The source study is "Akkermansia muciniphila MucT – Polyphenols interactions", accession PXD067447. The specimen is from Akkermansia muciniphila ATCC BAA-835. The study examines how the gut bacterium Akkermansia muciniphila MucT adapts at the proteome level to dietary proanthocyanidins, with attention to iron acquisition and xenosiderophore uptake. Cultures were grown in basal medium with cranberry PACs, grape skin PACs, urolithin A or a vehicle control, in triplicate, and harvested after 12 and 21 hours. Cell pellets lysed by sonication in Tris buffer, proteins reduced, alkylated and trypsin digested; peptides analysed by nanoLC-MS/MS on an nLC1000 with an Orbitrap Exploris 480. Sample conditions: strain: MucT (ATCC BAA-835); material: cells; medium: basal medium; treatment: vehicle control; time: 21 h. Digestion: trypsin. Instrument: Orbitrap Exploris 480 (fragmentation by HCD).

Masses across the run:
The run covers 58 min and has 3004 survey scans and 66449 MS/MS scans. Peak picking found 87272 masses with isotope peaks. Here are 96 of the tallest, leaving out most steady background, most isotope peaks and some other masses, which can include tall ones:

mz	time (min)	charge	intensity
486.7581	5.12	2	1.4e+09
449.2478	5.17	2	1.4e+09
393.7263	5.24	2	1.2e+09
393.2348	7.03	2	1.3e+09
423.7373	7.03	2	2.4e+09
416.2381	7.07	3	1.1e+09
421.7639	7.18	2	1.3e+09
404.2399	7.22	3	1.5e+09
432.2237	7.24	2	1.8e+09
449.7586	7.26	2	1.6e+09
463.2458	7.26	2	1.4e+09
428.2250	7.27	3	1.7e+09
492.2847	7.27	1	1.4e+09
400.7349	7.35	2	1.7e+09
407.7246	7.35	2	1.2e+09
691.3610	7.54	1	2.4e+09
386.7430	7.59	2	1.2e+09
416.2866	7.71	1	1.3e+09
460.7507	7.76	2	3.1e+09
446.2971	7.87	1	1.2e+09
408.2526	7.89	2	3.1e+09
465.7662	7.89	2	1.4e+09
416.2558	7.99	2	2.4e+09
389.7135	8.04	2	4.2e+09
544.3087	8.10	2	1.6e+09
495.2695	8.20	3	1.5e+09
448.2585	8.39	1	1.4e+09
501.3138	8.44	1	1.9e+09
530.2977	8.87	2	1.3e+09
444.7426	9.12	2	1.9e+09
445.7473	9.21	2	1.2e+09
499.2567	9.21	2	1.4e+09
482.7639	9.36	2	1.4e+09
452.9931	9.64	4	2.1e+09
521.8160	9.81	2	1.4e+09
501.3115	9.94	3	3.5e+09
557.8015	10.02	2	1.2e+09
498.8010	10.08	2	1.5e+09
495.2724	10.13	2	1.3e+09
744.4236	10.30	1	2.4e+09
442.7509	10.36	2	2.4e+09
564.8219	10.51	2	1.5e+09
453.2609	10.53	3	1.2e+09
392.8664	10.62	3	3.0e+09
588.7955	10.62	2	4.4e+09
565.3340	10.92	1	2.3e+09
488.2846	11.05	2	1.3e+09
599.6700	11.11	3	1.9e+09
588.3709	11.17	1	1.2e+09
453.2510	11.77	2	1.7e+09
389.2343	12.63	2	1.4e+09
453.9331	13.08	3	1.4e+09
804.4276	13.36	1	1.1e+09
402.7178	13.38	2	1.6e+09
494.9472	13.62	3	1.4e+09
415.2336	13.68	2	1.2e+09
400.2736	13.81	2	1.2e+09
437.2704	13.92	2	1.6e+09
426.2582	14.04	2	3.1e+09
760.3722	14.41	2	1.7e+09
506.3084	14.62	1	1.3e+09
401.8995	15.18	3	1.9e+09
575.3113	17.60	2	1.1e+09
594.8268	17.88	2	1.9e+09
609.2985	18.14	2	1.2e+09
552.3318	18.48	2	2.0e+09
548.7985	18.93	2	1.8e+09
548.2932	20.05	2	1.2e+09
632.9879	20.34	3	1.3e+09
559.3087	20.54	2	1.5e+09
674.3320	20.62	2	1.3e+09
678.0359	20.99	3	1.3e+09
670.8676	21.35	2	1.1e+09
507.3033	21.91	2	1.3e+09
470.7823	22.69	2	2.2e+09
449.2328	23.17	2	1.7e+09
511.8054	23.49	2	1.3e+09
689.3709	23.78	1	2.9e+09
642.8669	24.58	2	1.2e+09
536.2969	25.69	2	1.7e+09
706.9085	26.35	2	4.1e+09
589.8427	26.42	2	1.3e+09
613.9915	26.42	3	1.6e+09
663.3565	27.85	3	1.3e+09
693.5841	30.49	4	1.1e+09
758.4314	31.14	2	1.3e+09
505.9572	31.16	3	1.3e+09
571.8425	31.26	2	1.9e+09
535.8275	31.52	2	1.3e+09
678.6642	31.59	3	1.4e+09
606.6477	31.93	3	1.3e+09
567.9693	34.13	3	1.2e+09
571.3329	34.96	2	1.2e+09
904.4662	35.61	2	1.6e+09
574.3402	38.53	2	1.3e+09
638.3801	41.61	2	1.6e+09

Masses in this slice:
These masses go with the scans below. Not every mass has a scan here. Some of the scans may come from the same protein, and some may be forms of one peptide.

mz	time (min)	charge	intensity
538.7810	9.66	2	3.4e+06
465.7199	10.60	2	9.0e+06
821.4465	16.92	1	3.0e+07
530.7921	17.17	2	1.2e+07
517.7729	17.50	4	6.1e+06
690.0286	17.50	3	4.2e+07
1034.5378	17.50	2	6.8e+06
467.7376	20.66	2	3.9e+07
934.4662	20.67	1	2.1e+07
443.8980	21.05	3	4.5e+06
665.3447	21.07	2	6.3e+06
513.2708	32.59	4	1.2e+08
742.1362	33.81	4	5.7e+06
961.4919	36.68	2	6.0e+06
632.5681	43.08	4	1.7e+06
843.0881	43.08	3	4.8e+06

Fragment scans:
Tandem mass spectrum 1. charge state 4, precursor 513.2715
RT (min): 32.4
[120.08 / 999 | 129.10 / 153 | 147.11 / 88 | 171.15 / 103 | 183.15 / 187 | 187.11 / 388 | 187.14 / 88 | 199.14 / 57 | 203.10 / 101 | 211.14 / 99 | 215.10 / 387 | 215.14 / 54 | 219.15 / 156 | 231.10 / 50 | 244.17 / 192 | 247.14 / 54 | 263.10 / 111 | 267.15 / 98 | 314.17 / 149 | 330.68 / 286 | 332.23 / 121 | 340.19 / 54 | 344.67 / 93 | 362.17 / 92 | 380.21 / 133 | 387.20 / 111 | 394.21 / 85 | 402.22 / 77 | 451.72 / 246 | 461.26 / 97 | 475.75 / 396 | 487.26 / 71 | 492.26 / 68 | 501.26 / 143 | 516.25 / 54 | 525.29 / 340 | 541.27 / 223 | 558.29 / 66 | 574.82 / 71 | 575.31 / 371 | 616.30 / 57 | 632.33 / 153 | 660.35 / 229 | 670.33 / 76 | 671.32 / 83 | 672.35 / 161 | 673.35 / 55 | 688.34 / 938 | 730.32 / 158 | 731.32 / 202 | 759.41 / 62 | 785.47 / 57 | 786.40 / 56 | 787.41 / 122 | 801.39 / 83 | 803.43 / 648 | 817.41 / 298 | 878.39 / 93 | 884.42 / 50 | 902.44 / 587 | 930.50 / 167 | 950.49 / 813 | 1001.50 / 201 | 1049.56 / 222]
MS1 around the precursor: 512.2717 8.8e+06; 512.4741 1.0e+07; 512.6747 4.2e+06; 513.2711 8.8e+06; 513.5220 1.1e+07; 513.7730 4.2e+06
Possible peptides: {"TERPGFVDVVFDINEGKK": "confident"}
From: Outer membrane protein assembly factor BamA (Amuc_1053, B2UQZ4)
Peak labels: 120.08 is imm(F); 688.34 is b6; 950.49 is y8; 803.43 is y7; 902.44 is b8; 475.75 is y8++; 187.11 is int. VD-CO; 215.10 is int. VD; 575.31 is y5; 525.29 is y9++; 451.72 is b8++; 660.35 is a6; 541.27 is b5; 1049.56 is y9; 1001.50 is b9; 219.15 is int. FV-CO; 129.10 is y1-H2O; 632.33 is y11++; 314.17 is int. VDV; 501.26 is b9++; 787.41 is b7; 332.23 is y3; 263.10 is int. FD; 387.20 is b3; 171.15 is int. VV-CO; 203.10 is a2; 362.17 is int. FVD; 147.11 is y1; 394.21 is b7++; 671.32 is b6-NH3; 402.22 is y7++; 670.33 is b6-H2O; 574.82 is y10++; 558.29 is y5-NH3; 759.41 is a7; 199.14 is int. VV; 786.40 is y7-NH3; 673.35 is y12-NH3++; 247.14 is int. FV; 231.10 is b2; 884.42 is b8-H2O

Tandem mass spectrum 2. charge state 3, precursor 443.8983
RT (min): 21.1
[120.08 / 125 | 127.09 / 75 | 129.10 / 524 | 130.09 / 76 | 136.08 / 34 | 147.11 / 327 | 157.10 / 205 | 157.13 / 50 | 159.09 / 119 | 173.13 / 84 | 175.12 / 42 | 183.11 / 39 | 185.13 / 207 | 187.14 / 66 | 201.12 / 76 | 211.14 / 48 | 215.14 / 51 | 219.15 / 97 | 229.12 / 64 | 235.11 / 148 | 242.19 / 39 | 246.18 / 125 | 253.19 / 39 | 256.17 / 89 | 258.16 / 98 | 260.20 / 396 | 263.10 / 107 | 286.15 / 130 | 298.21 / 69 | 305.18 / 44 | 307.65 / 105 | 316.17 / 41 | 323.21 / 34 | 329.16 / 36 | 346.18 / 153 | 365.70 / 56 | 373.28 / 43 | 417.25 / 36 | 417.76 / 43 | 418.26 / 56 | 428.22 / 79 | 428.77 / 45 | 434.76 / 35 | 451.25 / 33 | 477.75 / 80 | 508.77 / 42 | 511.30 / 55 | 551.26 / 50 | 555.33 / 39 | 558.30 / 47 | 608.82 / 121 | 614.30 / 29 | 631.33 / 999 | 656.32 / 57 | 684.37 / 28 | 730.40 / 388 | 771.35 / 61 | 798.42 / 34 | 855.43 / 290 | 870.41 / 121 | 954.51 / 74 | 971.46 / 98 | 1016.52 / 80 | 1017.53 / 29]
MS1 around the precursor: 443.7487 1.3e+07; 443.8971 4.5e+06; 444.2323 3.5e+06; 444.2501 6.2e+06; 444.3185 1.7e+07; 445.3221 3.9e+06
Possible peptides: {"IDFVGNEHISAK": "confident"}
From: Outer membrane protein assembly factor BamA (Amuc_1053, B2UQZ4)
Peak labels: 129.10 is y1-H2O; 147.11 is y1; 855.43 is y8; 120.08 is imm(F); 477.75 is y9++; 428.22 is y8++; 130.09 is y1-NH3; 201.12 is a2; 954.51 is y9; 229.12 is b2; 418.26 is y4; 305.18 is y3; 555.33 is y5; 798.42 is y7; 684.37 is y6
Looks chimeric with: GVVWVNGR, 2+, precursor 443.75. Ions: 157.10 is b2; 175.12 is y1; 256.17 is b3; 346.18 is y3; 631.33 is y5; 730.40 is y6

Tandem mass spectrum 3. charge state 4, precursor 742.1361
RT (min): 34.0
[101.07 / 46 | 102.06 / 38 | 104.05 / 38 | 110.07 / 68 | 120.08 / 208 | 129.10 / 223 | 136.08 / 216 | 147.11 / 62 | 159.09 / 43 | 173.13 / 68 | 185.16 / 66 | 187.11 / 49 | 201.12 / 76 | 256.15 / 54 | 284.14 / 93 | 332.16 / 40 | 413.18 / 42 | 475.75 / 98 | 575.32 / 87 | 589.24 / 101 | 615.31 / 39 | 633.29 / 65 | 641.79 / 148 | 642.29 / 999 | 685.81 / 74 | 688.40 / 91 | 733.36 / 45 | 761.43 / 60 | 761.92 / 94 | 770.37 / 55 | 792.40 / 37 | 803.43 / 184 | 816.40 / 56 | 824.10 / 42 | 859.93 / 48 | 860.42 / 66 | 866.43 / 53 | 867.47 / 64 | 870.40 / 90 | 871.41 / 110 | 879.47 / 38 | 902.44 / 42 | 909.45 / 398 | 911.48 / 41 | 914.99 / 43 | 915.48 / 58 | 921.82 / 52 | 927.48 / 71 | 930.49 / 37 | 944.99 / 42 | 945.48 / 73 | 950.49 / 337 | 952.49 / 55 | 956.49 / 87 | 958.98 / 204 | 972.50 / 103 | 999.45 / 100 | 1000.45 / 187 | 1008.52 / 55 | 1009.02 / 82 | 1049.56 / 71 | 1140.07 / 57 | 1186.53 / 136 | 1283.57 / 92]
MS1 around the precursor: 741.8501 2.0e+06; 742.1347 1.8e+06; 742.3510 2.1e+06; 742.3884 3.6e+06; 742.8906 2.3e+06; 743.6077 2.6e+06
Relative to scan 1, this peptide measures about 915.46 Da heavier. Shared peaks include scan 1's y1, y5, y7, y8, y8++ and y9. Moved by the same mass, divided by the ion's charge: that scan's b8++ to 909.45 (b15++ here), b9++ to 958.98 (b16++ here).
Possible peptides: {"VSYFYQKTERPGFVDVVFDINEGKK": "probable"}
From: Outer membrane protein assembly factor BamA (Amuc_1053, B2UQZ4)
Peak labels: 642.29 is b5-H2O; 909.45 is b15++; 950.49 is y8; 129.10 is y1-H2O; 136.08 is imm(Y); 120.08 is imm(F); 958.98 is b16++; 803.43 is y7; 475.75 is y8++; 688.40 is y6; 575.32 is y5; 1009.02 is b17++ 13C; 1049.56 is y9; 147.11 is y1; 1008.52 is b17++; 187.11 is b2; 101.07 is imm(Q); 332.16 is b3-H2O; 615.31 is int. PGFVDV; 102.06 is imm(E)

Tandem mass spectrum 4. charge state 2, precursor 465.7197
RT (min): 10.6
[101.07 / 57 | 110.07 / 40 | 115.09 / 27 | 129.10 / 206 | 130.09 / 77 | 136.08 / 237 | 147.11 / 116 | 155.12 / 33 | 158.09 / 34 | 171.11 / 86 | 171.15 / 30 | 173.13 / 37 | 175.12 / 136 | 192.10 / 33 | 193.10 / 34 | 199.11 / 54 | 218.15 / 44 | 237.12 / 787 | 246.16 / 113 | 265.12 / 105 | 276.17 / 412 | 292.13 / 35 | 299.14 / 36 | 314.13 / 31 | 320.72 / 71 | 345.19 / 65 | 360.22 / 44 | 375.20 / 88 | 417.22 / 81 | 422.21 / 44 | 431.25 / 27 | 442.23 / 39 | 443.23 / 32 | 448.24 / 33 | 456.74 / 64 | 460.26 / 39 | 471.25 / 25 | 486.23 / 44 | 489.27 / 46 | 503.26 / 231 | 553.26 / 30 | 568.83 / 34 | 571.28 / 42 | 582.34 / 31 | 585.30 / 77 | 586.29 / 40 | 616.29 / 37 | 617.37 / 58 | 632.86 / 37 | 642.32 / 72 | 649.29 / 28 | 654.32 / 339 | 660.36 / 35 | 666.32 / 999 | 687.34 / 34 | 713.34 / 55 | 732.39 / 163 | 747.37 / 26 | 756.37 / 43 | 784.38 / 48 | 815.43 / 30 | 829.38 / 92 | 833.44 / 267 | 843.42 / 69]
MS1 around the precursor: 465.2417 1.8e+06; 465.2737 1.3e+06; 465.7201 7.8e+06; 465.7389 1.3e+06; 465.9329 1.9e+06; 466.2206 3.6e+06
Possible peptides: {"TYYQEAR": "confident"}
From: Outer membrane protein assembly factor BamA (Amuc_1053, B2UQZ4)
Peak labels: 666.32 is y5; 237.12 is a2; 136.08 is imm(Y); 503.26 is y4; 175.12 is y1; 246.16 is y2; 265.12 is b2; 829.38 is y6; 375.20 is y3; 101.07 is imm(Q); 486.23 is y4-NH3; 292.13 is int. YQ; 158.09 is y1-NH3; 649.29 is y5-NH3

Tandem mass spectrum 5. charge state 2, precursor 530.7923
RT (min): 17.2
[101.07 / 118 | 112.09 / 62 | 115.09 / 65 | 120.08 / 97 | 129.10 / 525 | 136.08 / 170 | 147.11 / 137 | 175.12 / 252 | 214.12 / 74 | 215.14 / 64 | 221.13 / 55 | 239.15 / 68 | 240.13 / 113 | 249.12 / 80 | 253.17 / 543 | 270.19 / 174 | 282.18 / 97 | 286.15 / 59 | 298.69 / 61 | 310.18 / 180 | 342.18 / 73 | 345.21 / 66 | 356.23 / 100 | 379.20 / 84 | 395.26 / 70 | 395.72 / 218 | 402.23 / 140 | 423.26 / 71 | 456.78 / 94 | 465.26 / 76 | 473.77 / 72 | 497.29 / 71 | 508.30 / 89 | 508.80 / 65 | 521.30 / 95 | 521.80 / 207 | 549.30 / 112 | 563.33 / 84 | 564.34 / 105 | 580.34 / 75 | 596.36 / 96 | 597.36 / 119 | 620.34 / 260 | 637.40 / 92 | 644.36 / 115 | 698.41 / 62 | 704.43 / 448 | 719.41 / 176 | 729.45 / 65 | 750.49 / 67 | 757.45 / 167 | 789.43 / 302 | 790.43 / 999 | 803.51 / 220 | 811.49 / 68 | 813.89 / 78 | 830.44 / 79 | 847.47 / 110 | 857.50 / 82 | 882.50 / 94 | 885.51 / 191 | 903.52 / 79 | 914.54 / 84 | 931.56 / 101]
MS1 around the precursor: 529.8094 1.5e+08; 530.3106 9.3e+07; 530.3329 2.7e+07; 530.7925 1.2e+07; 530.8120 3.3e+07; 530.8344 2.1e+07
Possible peptides: {"VNQVAFGPTK": "probable"}
From: Outer membrane protein assembly factor BamA (Amuc_1053, B2UQZ4)
Peak labels: 129.10 is y1-H2O; 620.34 is y6; 719.41 is y7; 402.23 is y4; 147.11 is y1; 101.07 is imm(Q); 549.30 is y5; 847.47 is y8; 120.08 is imm(F); 830.44 is y8-NH3; 214.12 is b2; 342.18 is b3; 345.21 is y3
Looks chimeric with: KQVPAILYK, 2+, precursor 530.33. Ions: 310.18 is y2; 356.23 is b3; 423.26 is y3; 637.40 is b6; 704.43 is y6; 750.49 is b7; 803.51 is y7; 931.56 is y8

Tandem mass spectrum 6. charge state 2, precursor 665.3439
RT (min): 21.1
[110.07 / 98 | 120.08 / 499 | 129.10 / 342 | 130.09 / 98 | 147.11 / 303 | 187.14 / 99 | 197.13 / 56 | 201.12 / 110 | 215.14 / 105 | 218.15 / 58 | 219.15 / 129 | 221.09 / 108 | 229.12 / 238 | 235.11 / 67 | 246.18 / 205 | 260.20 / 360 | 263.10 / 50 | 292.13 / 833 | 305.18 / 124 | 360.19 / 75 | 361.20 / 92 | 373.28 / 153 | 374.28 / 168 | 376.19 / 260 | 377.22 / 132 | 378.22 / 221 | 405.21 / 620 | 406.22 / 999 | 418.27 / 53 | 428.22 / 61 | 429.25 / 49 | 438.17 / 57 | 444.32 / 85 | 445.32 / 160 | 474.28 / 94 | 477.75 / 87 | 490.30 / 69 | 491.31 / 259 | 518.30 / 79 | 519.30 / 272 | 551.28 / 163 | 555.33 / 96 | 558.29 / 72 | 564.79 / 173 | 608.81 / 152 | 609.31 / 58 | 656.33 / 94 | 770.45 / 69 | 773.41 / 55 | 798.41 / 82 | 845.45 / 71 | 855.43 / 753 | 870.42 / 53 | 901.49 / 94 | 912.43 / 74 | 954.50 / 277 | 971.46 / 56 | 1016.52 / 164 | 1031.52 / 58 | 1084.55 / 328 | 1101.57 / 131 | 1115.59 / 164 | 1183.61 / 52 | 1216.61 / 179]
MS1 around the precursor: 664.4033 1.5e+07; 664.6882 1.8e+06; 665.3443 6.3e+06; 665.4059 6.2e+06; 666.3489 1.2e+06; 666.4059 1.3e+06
Same neutral mass as scan 2, in a different charge state and at about the same time. The peaks in common include that scan's y3, y4, y5, y7, y8, y8++, y9 and y9++.
Possible peptides: {"IDFVGNEHISAK": "confident"}
From: Outer membrane protein assembly factor BamA (Amuc_1053, B2UQZ4)
Peak labels: 855.43 is y8; 120.08 is imm(F); 129.10 is y1-H2O; 1084.55 is y10-NH3; 147.11 is y1; 954.50 is y9; 376.19 is b3; 229.12 is b2; 1216.61 is y11; 1101.57 is y10; 305.18 is y3; 201.12 is a2; 110.07 is imm(H); 130.09 is y1-NH3; 555.33 is y5; 656.33 is parent-H2O++; 477.75 is y9++; 798.41 is y7; 912.43 is b8; 428.22 is y8++; 218.15 is y2; 438.17 is int. GNEH; 418.27 is y4

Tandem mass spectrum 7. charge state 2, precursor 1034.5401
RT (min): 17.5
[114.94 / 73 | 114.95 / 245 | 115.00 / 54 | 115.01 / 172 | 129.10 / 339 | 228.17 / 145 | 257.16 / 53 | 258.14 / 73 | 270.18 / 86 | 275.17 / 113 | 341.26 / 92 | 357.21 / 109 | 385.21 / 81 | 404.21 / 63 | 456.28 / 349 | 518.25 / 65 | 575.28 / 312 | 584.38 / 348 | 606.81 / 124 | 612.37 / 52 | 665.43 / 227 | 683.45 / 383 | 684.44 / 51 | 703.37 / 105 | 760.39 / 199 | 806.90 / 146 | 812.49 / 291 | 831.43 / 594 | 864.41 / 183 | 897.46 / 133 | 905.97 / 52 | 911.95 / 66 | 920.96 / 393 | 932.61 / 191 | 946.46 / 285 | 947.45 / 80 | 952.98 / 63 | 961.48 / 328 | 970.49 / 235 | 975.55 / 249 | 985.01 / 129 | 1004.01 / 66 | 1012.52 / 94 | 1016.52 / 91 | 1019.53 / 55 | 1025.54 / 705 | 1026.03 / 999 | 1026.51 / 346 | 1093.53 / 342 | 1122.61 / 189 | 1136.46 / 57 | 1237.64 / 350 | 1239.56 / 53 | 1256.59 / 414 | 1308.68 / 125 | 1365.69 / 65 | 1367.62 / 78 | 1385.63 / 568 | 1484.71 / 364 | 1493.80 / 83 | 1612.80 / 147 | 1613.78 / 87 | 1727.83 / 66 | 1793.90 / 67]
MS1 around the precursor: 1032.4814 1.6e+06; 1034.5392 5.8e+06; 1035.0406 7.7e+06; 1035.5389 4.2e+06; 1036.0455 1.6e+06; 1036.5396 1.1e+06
Possible peptides: {"VKLDKVEYFDAGKGNEQK": "confident"}
From: Outer membrane protein assembly factor BamA (Amuc_1053, B2UQZ4)
Peak labels: 1026.03 is parent-NH3++; 1025.54 is parent-H2O++; 831.43 is y8; 1385.63 is y12; 1256.59 is y11; 920.96 is y16++; 683.45 is b6; 1484.71 is y13; 1237.64 is b10; 456.28 is b4; 584.38 is b5; 1093.53 is y10; 129.10 is y1-H2O; 961.48 is b17++; 575.28 is y5; 812.49 is b7; 946.46 is y9; 975.55 is b8; 665.43 is b6-H2O; 760.39 is y7; 1122.61 is b9; 864.41 is y15++; 1612.80 is y14; 806.90 is y14++; 228.17 is b2; 897.46 is b16++; 985.01 is y17++; 1308.68 is b11; 275.17 is y2; 357.21 is int. KLD; 703.37 is y6; 341.26 is b3; 1493.80 is b13; 1367.62 is y12-H2O; 258.14 is y2-NH3; 1793.90 is b16; 911.95 is y16-H2O++; 1727.83 is y15; 518.25 is y4; 1365.69 is b12; 952.98 is b17-NH3++; 404.21 is y3; 1239.56 is y11-NH3; 257.16 is y2-H2O

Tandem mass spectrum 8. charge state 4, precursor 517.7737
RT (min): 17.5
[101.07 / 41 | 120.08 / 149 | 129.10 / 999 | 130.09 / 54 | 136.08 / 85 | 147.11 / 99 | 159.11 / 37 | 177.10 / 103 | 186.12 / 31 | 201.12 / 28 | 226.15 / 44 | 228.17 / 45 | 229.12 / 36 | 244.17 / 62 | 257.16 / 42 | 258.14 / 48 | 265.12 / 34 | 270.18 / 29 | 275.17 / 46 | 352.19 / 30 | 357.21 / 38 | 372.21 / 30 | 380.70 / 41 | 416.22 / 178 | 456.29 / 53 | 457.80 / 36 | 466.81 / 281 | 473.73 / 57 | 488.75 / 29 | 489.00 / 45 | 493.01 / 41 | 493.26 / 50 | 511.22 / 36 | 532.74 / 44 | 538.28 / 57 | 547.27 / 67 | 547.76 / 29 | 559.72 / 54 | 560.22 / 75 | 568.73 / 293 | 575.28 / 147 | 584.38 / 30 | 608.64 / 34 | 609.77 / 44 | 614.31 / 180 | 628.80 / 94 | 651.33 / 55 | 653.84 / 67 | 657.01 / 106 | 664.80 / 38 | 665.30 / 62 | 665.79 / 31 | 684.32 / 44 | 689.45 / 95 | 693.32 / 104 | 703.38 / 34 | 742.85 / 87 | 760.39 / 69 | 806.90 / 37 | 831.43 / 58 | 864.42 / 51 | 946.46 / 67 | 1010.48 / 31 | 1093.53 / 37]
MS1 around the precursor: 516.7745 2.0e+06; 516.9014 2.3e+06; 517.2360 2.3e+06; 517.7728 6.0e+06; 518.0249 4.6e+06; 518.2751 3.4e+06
Same neutral mass as scan 7, in a different charge state and at about the same time. The peaks in common include scan 7's y5, y6, y7, y8, y9, y10, y14++ and y15++.
Possible peptides: {"VKLDKVEYFDAGKGNEQK": "confident"}
From: Outer membrane protein assembly factor BamA (Amuc_1053, B2UQZ4)
Peak labels: 129.10 is y1-H2O; 614.31 is y16+++; 416.22 is y8++; 120.08 is imm(F); 575.28 is y5; 657.01 is y17+++; 693.32 is y12++; 147.11 is y1; 628.80 is y11++; 742.85 is y13++; 136.08 is imm(Y); 760.39 is y7; 946.46 is y9; 547.27 is y10++; 831.43 is y8; 538.28 is y14+++; 473.73 is y9++; 130.09 is y1-NH3; 456.29 is b4; 864.42 is y15++; 493.26 is y17++++ 13C; 258.14 is y2-NH3; 275.17 is y2; 228.17 is b2; 684.32 is y12-H2O++; 257.16 is y2-H2O; 380.70 is y7++; 101.07 is imm(Q); 493.01 is y17++++; 357.21 is int. KLD; 1093.53 is y10; 806.90 is y14++; 229.12 is int. LD; 703.38 is y6; 186.12 is int. GK; 584.38 is b5; 352.19 is y6++; 201.12 is int. LD-CO

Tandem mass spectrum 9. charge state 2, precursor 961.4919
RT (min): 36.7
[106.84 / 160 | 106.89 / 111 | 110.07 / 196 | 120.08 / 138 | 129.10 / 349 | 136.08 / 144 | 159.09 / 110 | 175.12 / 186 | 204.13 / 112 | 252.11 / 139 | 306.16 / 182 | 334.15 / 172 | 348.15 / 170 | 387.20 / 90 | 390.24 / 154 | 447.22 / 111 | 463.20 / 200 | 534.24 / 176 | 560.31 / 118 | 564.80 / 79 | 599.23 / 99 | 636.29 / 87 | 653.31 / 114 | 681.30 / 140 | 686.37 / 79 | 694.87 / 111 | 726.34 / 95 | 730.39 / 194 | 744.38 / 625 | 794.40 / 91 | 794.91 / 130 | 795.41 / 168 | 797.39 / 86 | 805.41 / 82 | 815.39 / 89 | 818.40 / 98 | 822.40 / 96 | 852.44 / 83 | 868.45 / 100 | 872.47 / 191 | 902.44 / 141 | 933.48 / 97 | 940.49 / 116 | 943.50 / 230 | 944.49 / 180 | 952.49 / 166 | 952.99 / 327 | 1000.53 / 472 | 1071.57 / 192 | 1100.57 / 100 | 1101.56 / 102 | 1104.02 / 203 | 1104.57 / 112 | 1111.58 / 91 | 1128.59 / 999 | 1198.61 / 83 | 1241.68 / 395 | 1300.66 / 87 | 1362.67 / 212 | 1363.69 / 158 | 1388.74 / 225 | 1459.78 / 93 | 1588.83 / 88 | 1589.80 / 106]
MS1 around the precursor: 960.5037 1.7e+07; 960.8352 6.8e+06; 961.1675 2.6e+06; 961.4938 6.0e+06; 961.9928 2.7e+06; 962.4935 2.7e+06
Compared with scan 1, this peptide measures about 128.09 Da lighter. Recurring here: scan 1's b3 and b8. Moved by the same mass: that scan's y5 to 447.22 (y4 here), y8 to 822.40 (y7 here).
Possible peptides: {"TERPGFVDVVFDINEGK": "probable"}
From: Outer membrane protein assembly factor BamA (Amuc_1053, B2UQZ4)
Peak labels: 129.10 is y1-H2O; 952.99 is parent-NH3++; 1362.67 is b12; 795.41 is b14++; 952.49 is parent-H2O++; 1363.69 is y12-H2O; 902.44 is b8; 120.08 is imm(F); 560.31 is y5; 204.13 is y2; 447.22 is y4; 1589.80 is b14; 1100.57 is b10; 822.40 is y7; 387.20 is b3

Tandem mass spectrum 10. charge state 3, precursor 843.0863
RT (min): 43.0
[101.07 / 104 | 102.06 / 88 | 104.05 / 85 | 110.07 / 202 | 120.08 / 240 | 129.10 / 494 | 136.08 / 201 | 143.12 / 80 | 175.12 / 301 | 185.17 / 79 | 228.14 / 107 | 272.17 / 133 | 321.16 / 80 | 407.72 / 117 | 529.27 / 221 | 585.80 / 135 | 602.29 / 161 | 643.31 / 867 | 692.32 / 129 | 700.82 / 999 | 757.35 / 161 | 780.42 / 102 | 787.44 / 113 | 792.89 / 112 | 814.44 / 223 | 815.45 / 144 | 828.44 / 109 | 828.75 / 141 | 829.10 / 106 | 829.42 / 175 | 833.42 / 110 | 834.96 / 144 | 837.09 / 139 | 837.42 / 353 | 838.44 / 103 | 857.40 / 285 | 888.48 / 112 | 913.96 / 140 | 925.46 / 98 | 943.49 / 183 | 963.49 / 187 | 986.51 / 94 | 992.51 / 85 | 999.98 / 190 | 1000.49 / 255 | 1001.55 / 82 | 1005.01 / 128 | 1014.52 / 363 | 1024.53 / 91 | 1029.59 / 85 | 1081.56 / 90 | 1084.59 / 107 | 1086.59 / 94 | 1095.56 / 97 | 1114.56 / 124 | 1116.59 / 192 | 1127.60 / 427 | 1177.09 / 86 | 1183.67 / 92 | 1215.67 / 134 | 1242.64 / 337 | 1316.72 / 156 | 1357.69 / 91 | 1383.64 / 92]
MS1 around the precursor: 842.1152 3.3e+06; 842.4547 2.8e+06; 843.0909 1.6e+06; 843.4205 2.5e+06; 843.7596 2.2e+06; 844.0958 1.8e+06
Possible peptides: {"SGRIDREQVEDDLAELVTYYR": "confident"}
From: Outer membrane protein assembly factor BamA (Amuc_1053, B2UQZ4)
Peak labels: 700.82 is b12++; 643.31 is b11++; 1127.60 is y9; 1014.52 is y8; 837.42 is parent-NH3+++; 1242.64 is y10; 175.12 is y1; 857.40 is b15++; 1000.49 is y16++ 13C; 814.44 is y6; 529.27 is b5; 136.08 is imm(Y); 999.98 is y16++; 963.49 is b17++; 943.49 is y7; 757.35 is b13++; 602.29 is y4; 913.96 is b16++; 837.09 is parent-H2O+++; 585.80 is b10++; 692.32 is b12-NH3++; 1005.01 is b18-H2O++; 407.72 is b7++; 792.89 is b14++; 228.14 is int. QV; 101.07 is imm(Q); 925.46 is b8-NH3; 1095.56 is b19++; 1383.64 is b12-NH3; 1024.53 is b9-NH3; 102.06 is imm(E); 1177.09 is b20++; 321.16 is y2-NH3

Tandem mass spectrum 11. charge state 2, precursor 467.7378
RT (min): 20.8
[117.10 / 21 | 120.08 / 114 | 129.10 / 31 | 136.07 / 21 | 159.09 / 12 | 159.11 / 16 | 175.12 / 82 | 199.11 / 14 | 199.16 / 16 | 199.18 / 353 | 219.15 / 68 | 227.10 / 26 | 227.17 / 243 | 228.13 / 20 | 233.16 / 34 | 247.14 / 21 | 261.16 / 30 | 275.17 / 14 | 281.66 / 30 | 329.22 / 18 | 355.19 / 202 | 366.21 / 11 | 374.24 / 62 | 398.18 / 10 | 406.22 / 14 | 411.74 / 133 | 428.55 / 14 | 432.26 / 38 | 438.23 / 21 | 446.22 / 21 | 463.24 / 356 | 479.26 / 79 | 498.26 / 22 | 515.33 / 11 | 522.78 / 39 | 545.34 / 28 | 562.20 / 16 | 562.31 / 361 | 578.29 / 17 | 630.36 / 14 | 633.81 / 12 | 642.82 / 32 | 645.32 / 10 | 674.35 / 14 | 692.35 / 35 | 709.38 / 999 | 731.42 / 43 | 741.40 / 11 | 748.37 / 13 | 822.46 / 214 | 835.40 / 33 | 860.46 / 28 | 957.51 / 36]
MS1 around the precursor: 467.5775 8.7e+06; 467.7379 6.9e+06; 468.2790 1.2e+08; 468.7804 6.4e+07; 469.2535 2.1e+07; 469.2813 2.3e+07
Possible peptides: {"VSYFYQK": "probable"}
From: Outer membrane protein assembly factor BamA (Amuc_1053, B2UQZ4)
Peak labels: 120.08 is imm(F); 835.40 is y6; 129.10 is y1-H2O; 438.23 is y3; 136.07 is imm(Y); 159.11 is a2; 275.17 is y2; 748.37 is y5
Looks chimeric with: ILFVGCKR, 2+, precursor 468.28. Ions: 175.12 is y1; 227.17 is b2; 374.24 is b3; 406.22 is y3; 463.24 is y4; 562.31 is y5; 709.38 is y6; 822.46 is y7

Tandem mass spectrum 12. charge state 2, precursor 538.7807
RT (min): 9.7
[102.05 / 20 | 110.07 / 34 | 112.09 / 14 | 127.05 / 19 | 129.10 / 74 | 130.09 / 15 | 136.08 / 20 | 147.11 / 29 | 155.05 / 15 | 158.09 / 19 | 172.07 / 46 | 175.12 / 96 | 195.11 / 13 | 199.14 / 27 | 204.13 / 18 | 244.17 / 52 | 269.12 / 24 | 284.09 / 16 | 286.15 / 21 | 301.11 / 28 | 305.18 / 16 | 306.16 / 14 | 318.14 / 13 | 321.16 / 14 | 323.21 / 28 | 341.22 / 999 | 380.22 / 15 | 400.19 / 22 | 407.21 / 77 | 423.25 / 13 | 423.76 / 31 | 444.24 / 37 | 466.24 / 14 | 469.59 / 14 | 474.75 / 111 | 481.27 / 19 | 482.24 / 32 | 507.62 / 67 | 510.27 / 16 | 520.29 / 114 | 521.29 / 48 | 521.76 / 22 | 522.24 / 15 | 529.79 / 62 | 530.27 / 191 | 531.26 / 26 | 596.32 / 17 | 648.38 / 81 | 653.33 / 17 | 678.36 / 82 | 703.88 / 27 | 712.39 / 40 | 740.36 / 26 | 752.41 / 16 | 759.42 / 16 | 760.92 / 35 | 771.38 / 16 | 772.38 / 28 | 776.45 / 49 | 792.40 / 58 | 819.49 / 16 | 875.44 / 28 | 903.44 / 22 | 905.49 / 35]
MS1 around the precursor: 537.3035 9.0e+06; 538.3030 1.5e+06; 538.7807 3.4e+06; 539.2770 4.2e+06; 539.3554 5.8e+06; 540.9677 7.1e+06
Possible peptides: {"GNEQKLTMR": "confident"}
From: Outer membrane protein assembly factor BamA (Amuc_1053, B2UQZ4)
Peak labels: 530.27 is parent-NH3++; 520.29 is y4; 175.12 is y1; 648.38 is y5; 407.21 is y3; 776.45 is y6; 172.07 is b2; 444.24 is y7-H2O++; 905.49 is y7; 301.11 is b3; 102.05 is imm(E); 158.09 is y1-NH3; 653.33 is b6-NH3; 284.09 is b3-NH3; 510.27 is y8++; 759.42 is y6-NH3; 380.22 is y6-NH3++; 155.05 is b2-NH3; 306.16 is y2; 112.09 is imm(R-NH3)
Looks chimeric with: ERNPVGSYR, 2+, precursor 539.28. Ions: 286.15 is b2; 400.19 is b3; 482.24 is y4; 596.32 is b5; 678.36 is y6; 740.36 is b7; 792.40 is y7

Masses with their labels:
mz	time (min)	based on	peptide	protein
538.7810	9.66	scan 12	GNEQKLTMR	Outer membrane protein assembly factor BamA (B2UQZ4)
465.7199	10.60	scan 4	TYYQEAR	Outer membrane protein assembly factor BamA (B2UQZ4)
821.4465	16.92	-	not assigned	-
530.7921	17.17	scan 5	VNQVAFGPTK	Outer membrane protein assembly factor BamA (B2UQZ4)
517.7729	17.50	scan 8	VKLDKVEYFDAGKGNEQK	Outer membrane protein assembly factor BamA (B2UQZ4)
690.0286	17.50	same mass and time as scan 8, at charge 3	VKLDKVEYFDAGKGNEQK	Outer membrane protein assembly factor BamA (B2UQZ4)
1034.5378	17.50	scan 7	VKLDKVEYFDAGKGNEQK	Outer membrane protein assembly factor BamA (B2UQZ4)
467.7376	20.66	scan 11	VSYFYQK	Outer membrane protein assembly factor BamA (B2UQZ4)
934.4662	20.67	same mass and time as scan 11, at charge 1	VSYFYQK	Outer membrane protein assembly factor BamA (B2UQZ4)
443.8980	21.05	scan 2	IDFVGNEHISAK	Outer membrane protein assembly factor BamA (B2UQZ4)
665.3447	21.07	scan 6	IDFVGNEHISAK	Outer membrane protein assembly factor BamA (B2UQZ4)
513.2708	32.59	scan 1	TERPGFVDVVFDINEGKK	Outer membrane protein assembly factor BamA (B2UQZ4)
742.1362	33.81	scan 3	VSYFYQKTERPGFVDVVFDINEGKK	Outer membrane protein assembly factor BamA (B2UQZ4)
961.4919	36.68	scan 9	TERPGFVDVVFDINEGK	Outer membrane protein assembly factor BamA (B2UQZ4)
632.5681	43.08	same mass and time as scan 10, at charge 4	SGRIDREQVEDDLAELVTYYR	Outer membrane protein assembly factor BamA (B2UQZ4)
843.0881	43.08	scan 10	SGRIDREQVEDDLAELVTYYR	Outer membrane protein assembly factor BamA (B2UQZ4)

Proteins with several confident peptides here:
- Scans 1, 2, 3, 4, 5, 6, 7, 8, 9, 10, 11 and 12: 10 peptides of Outer membrane protein assembly factor BamA (Amuc_1053, B2UQZ4). These scans cover residues 181-187, 193-217, 223-234, 254-274, 281-302 and 313-322 of its 807 residues.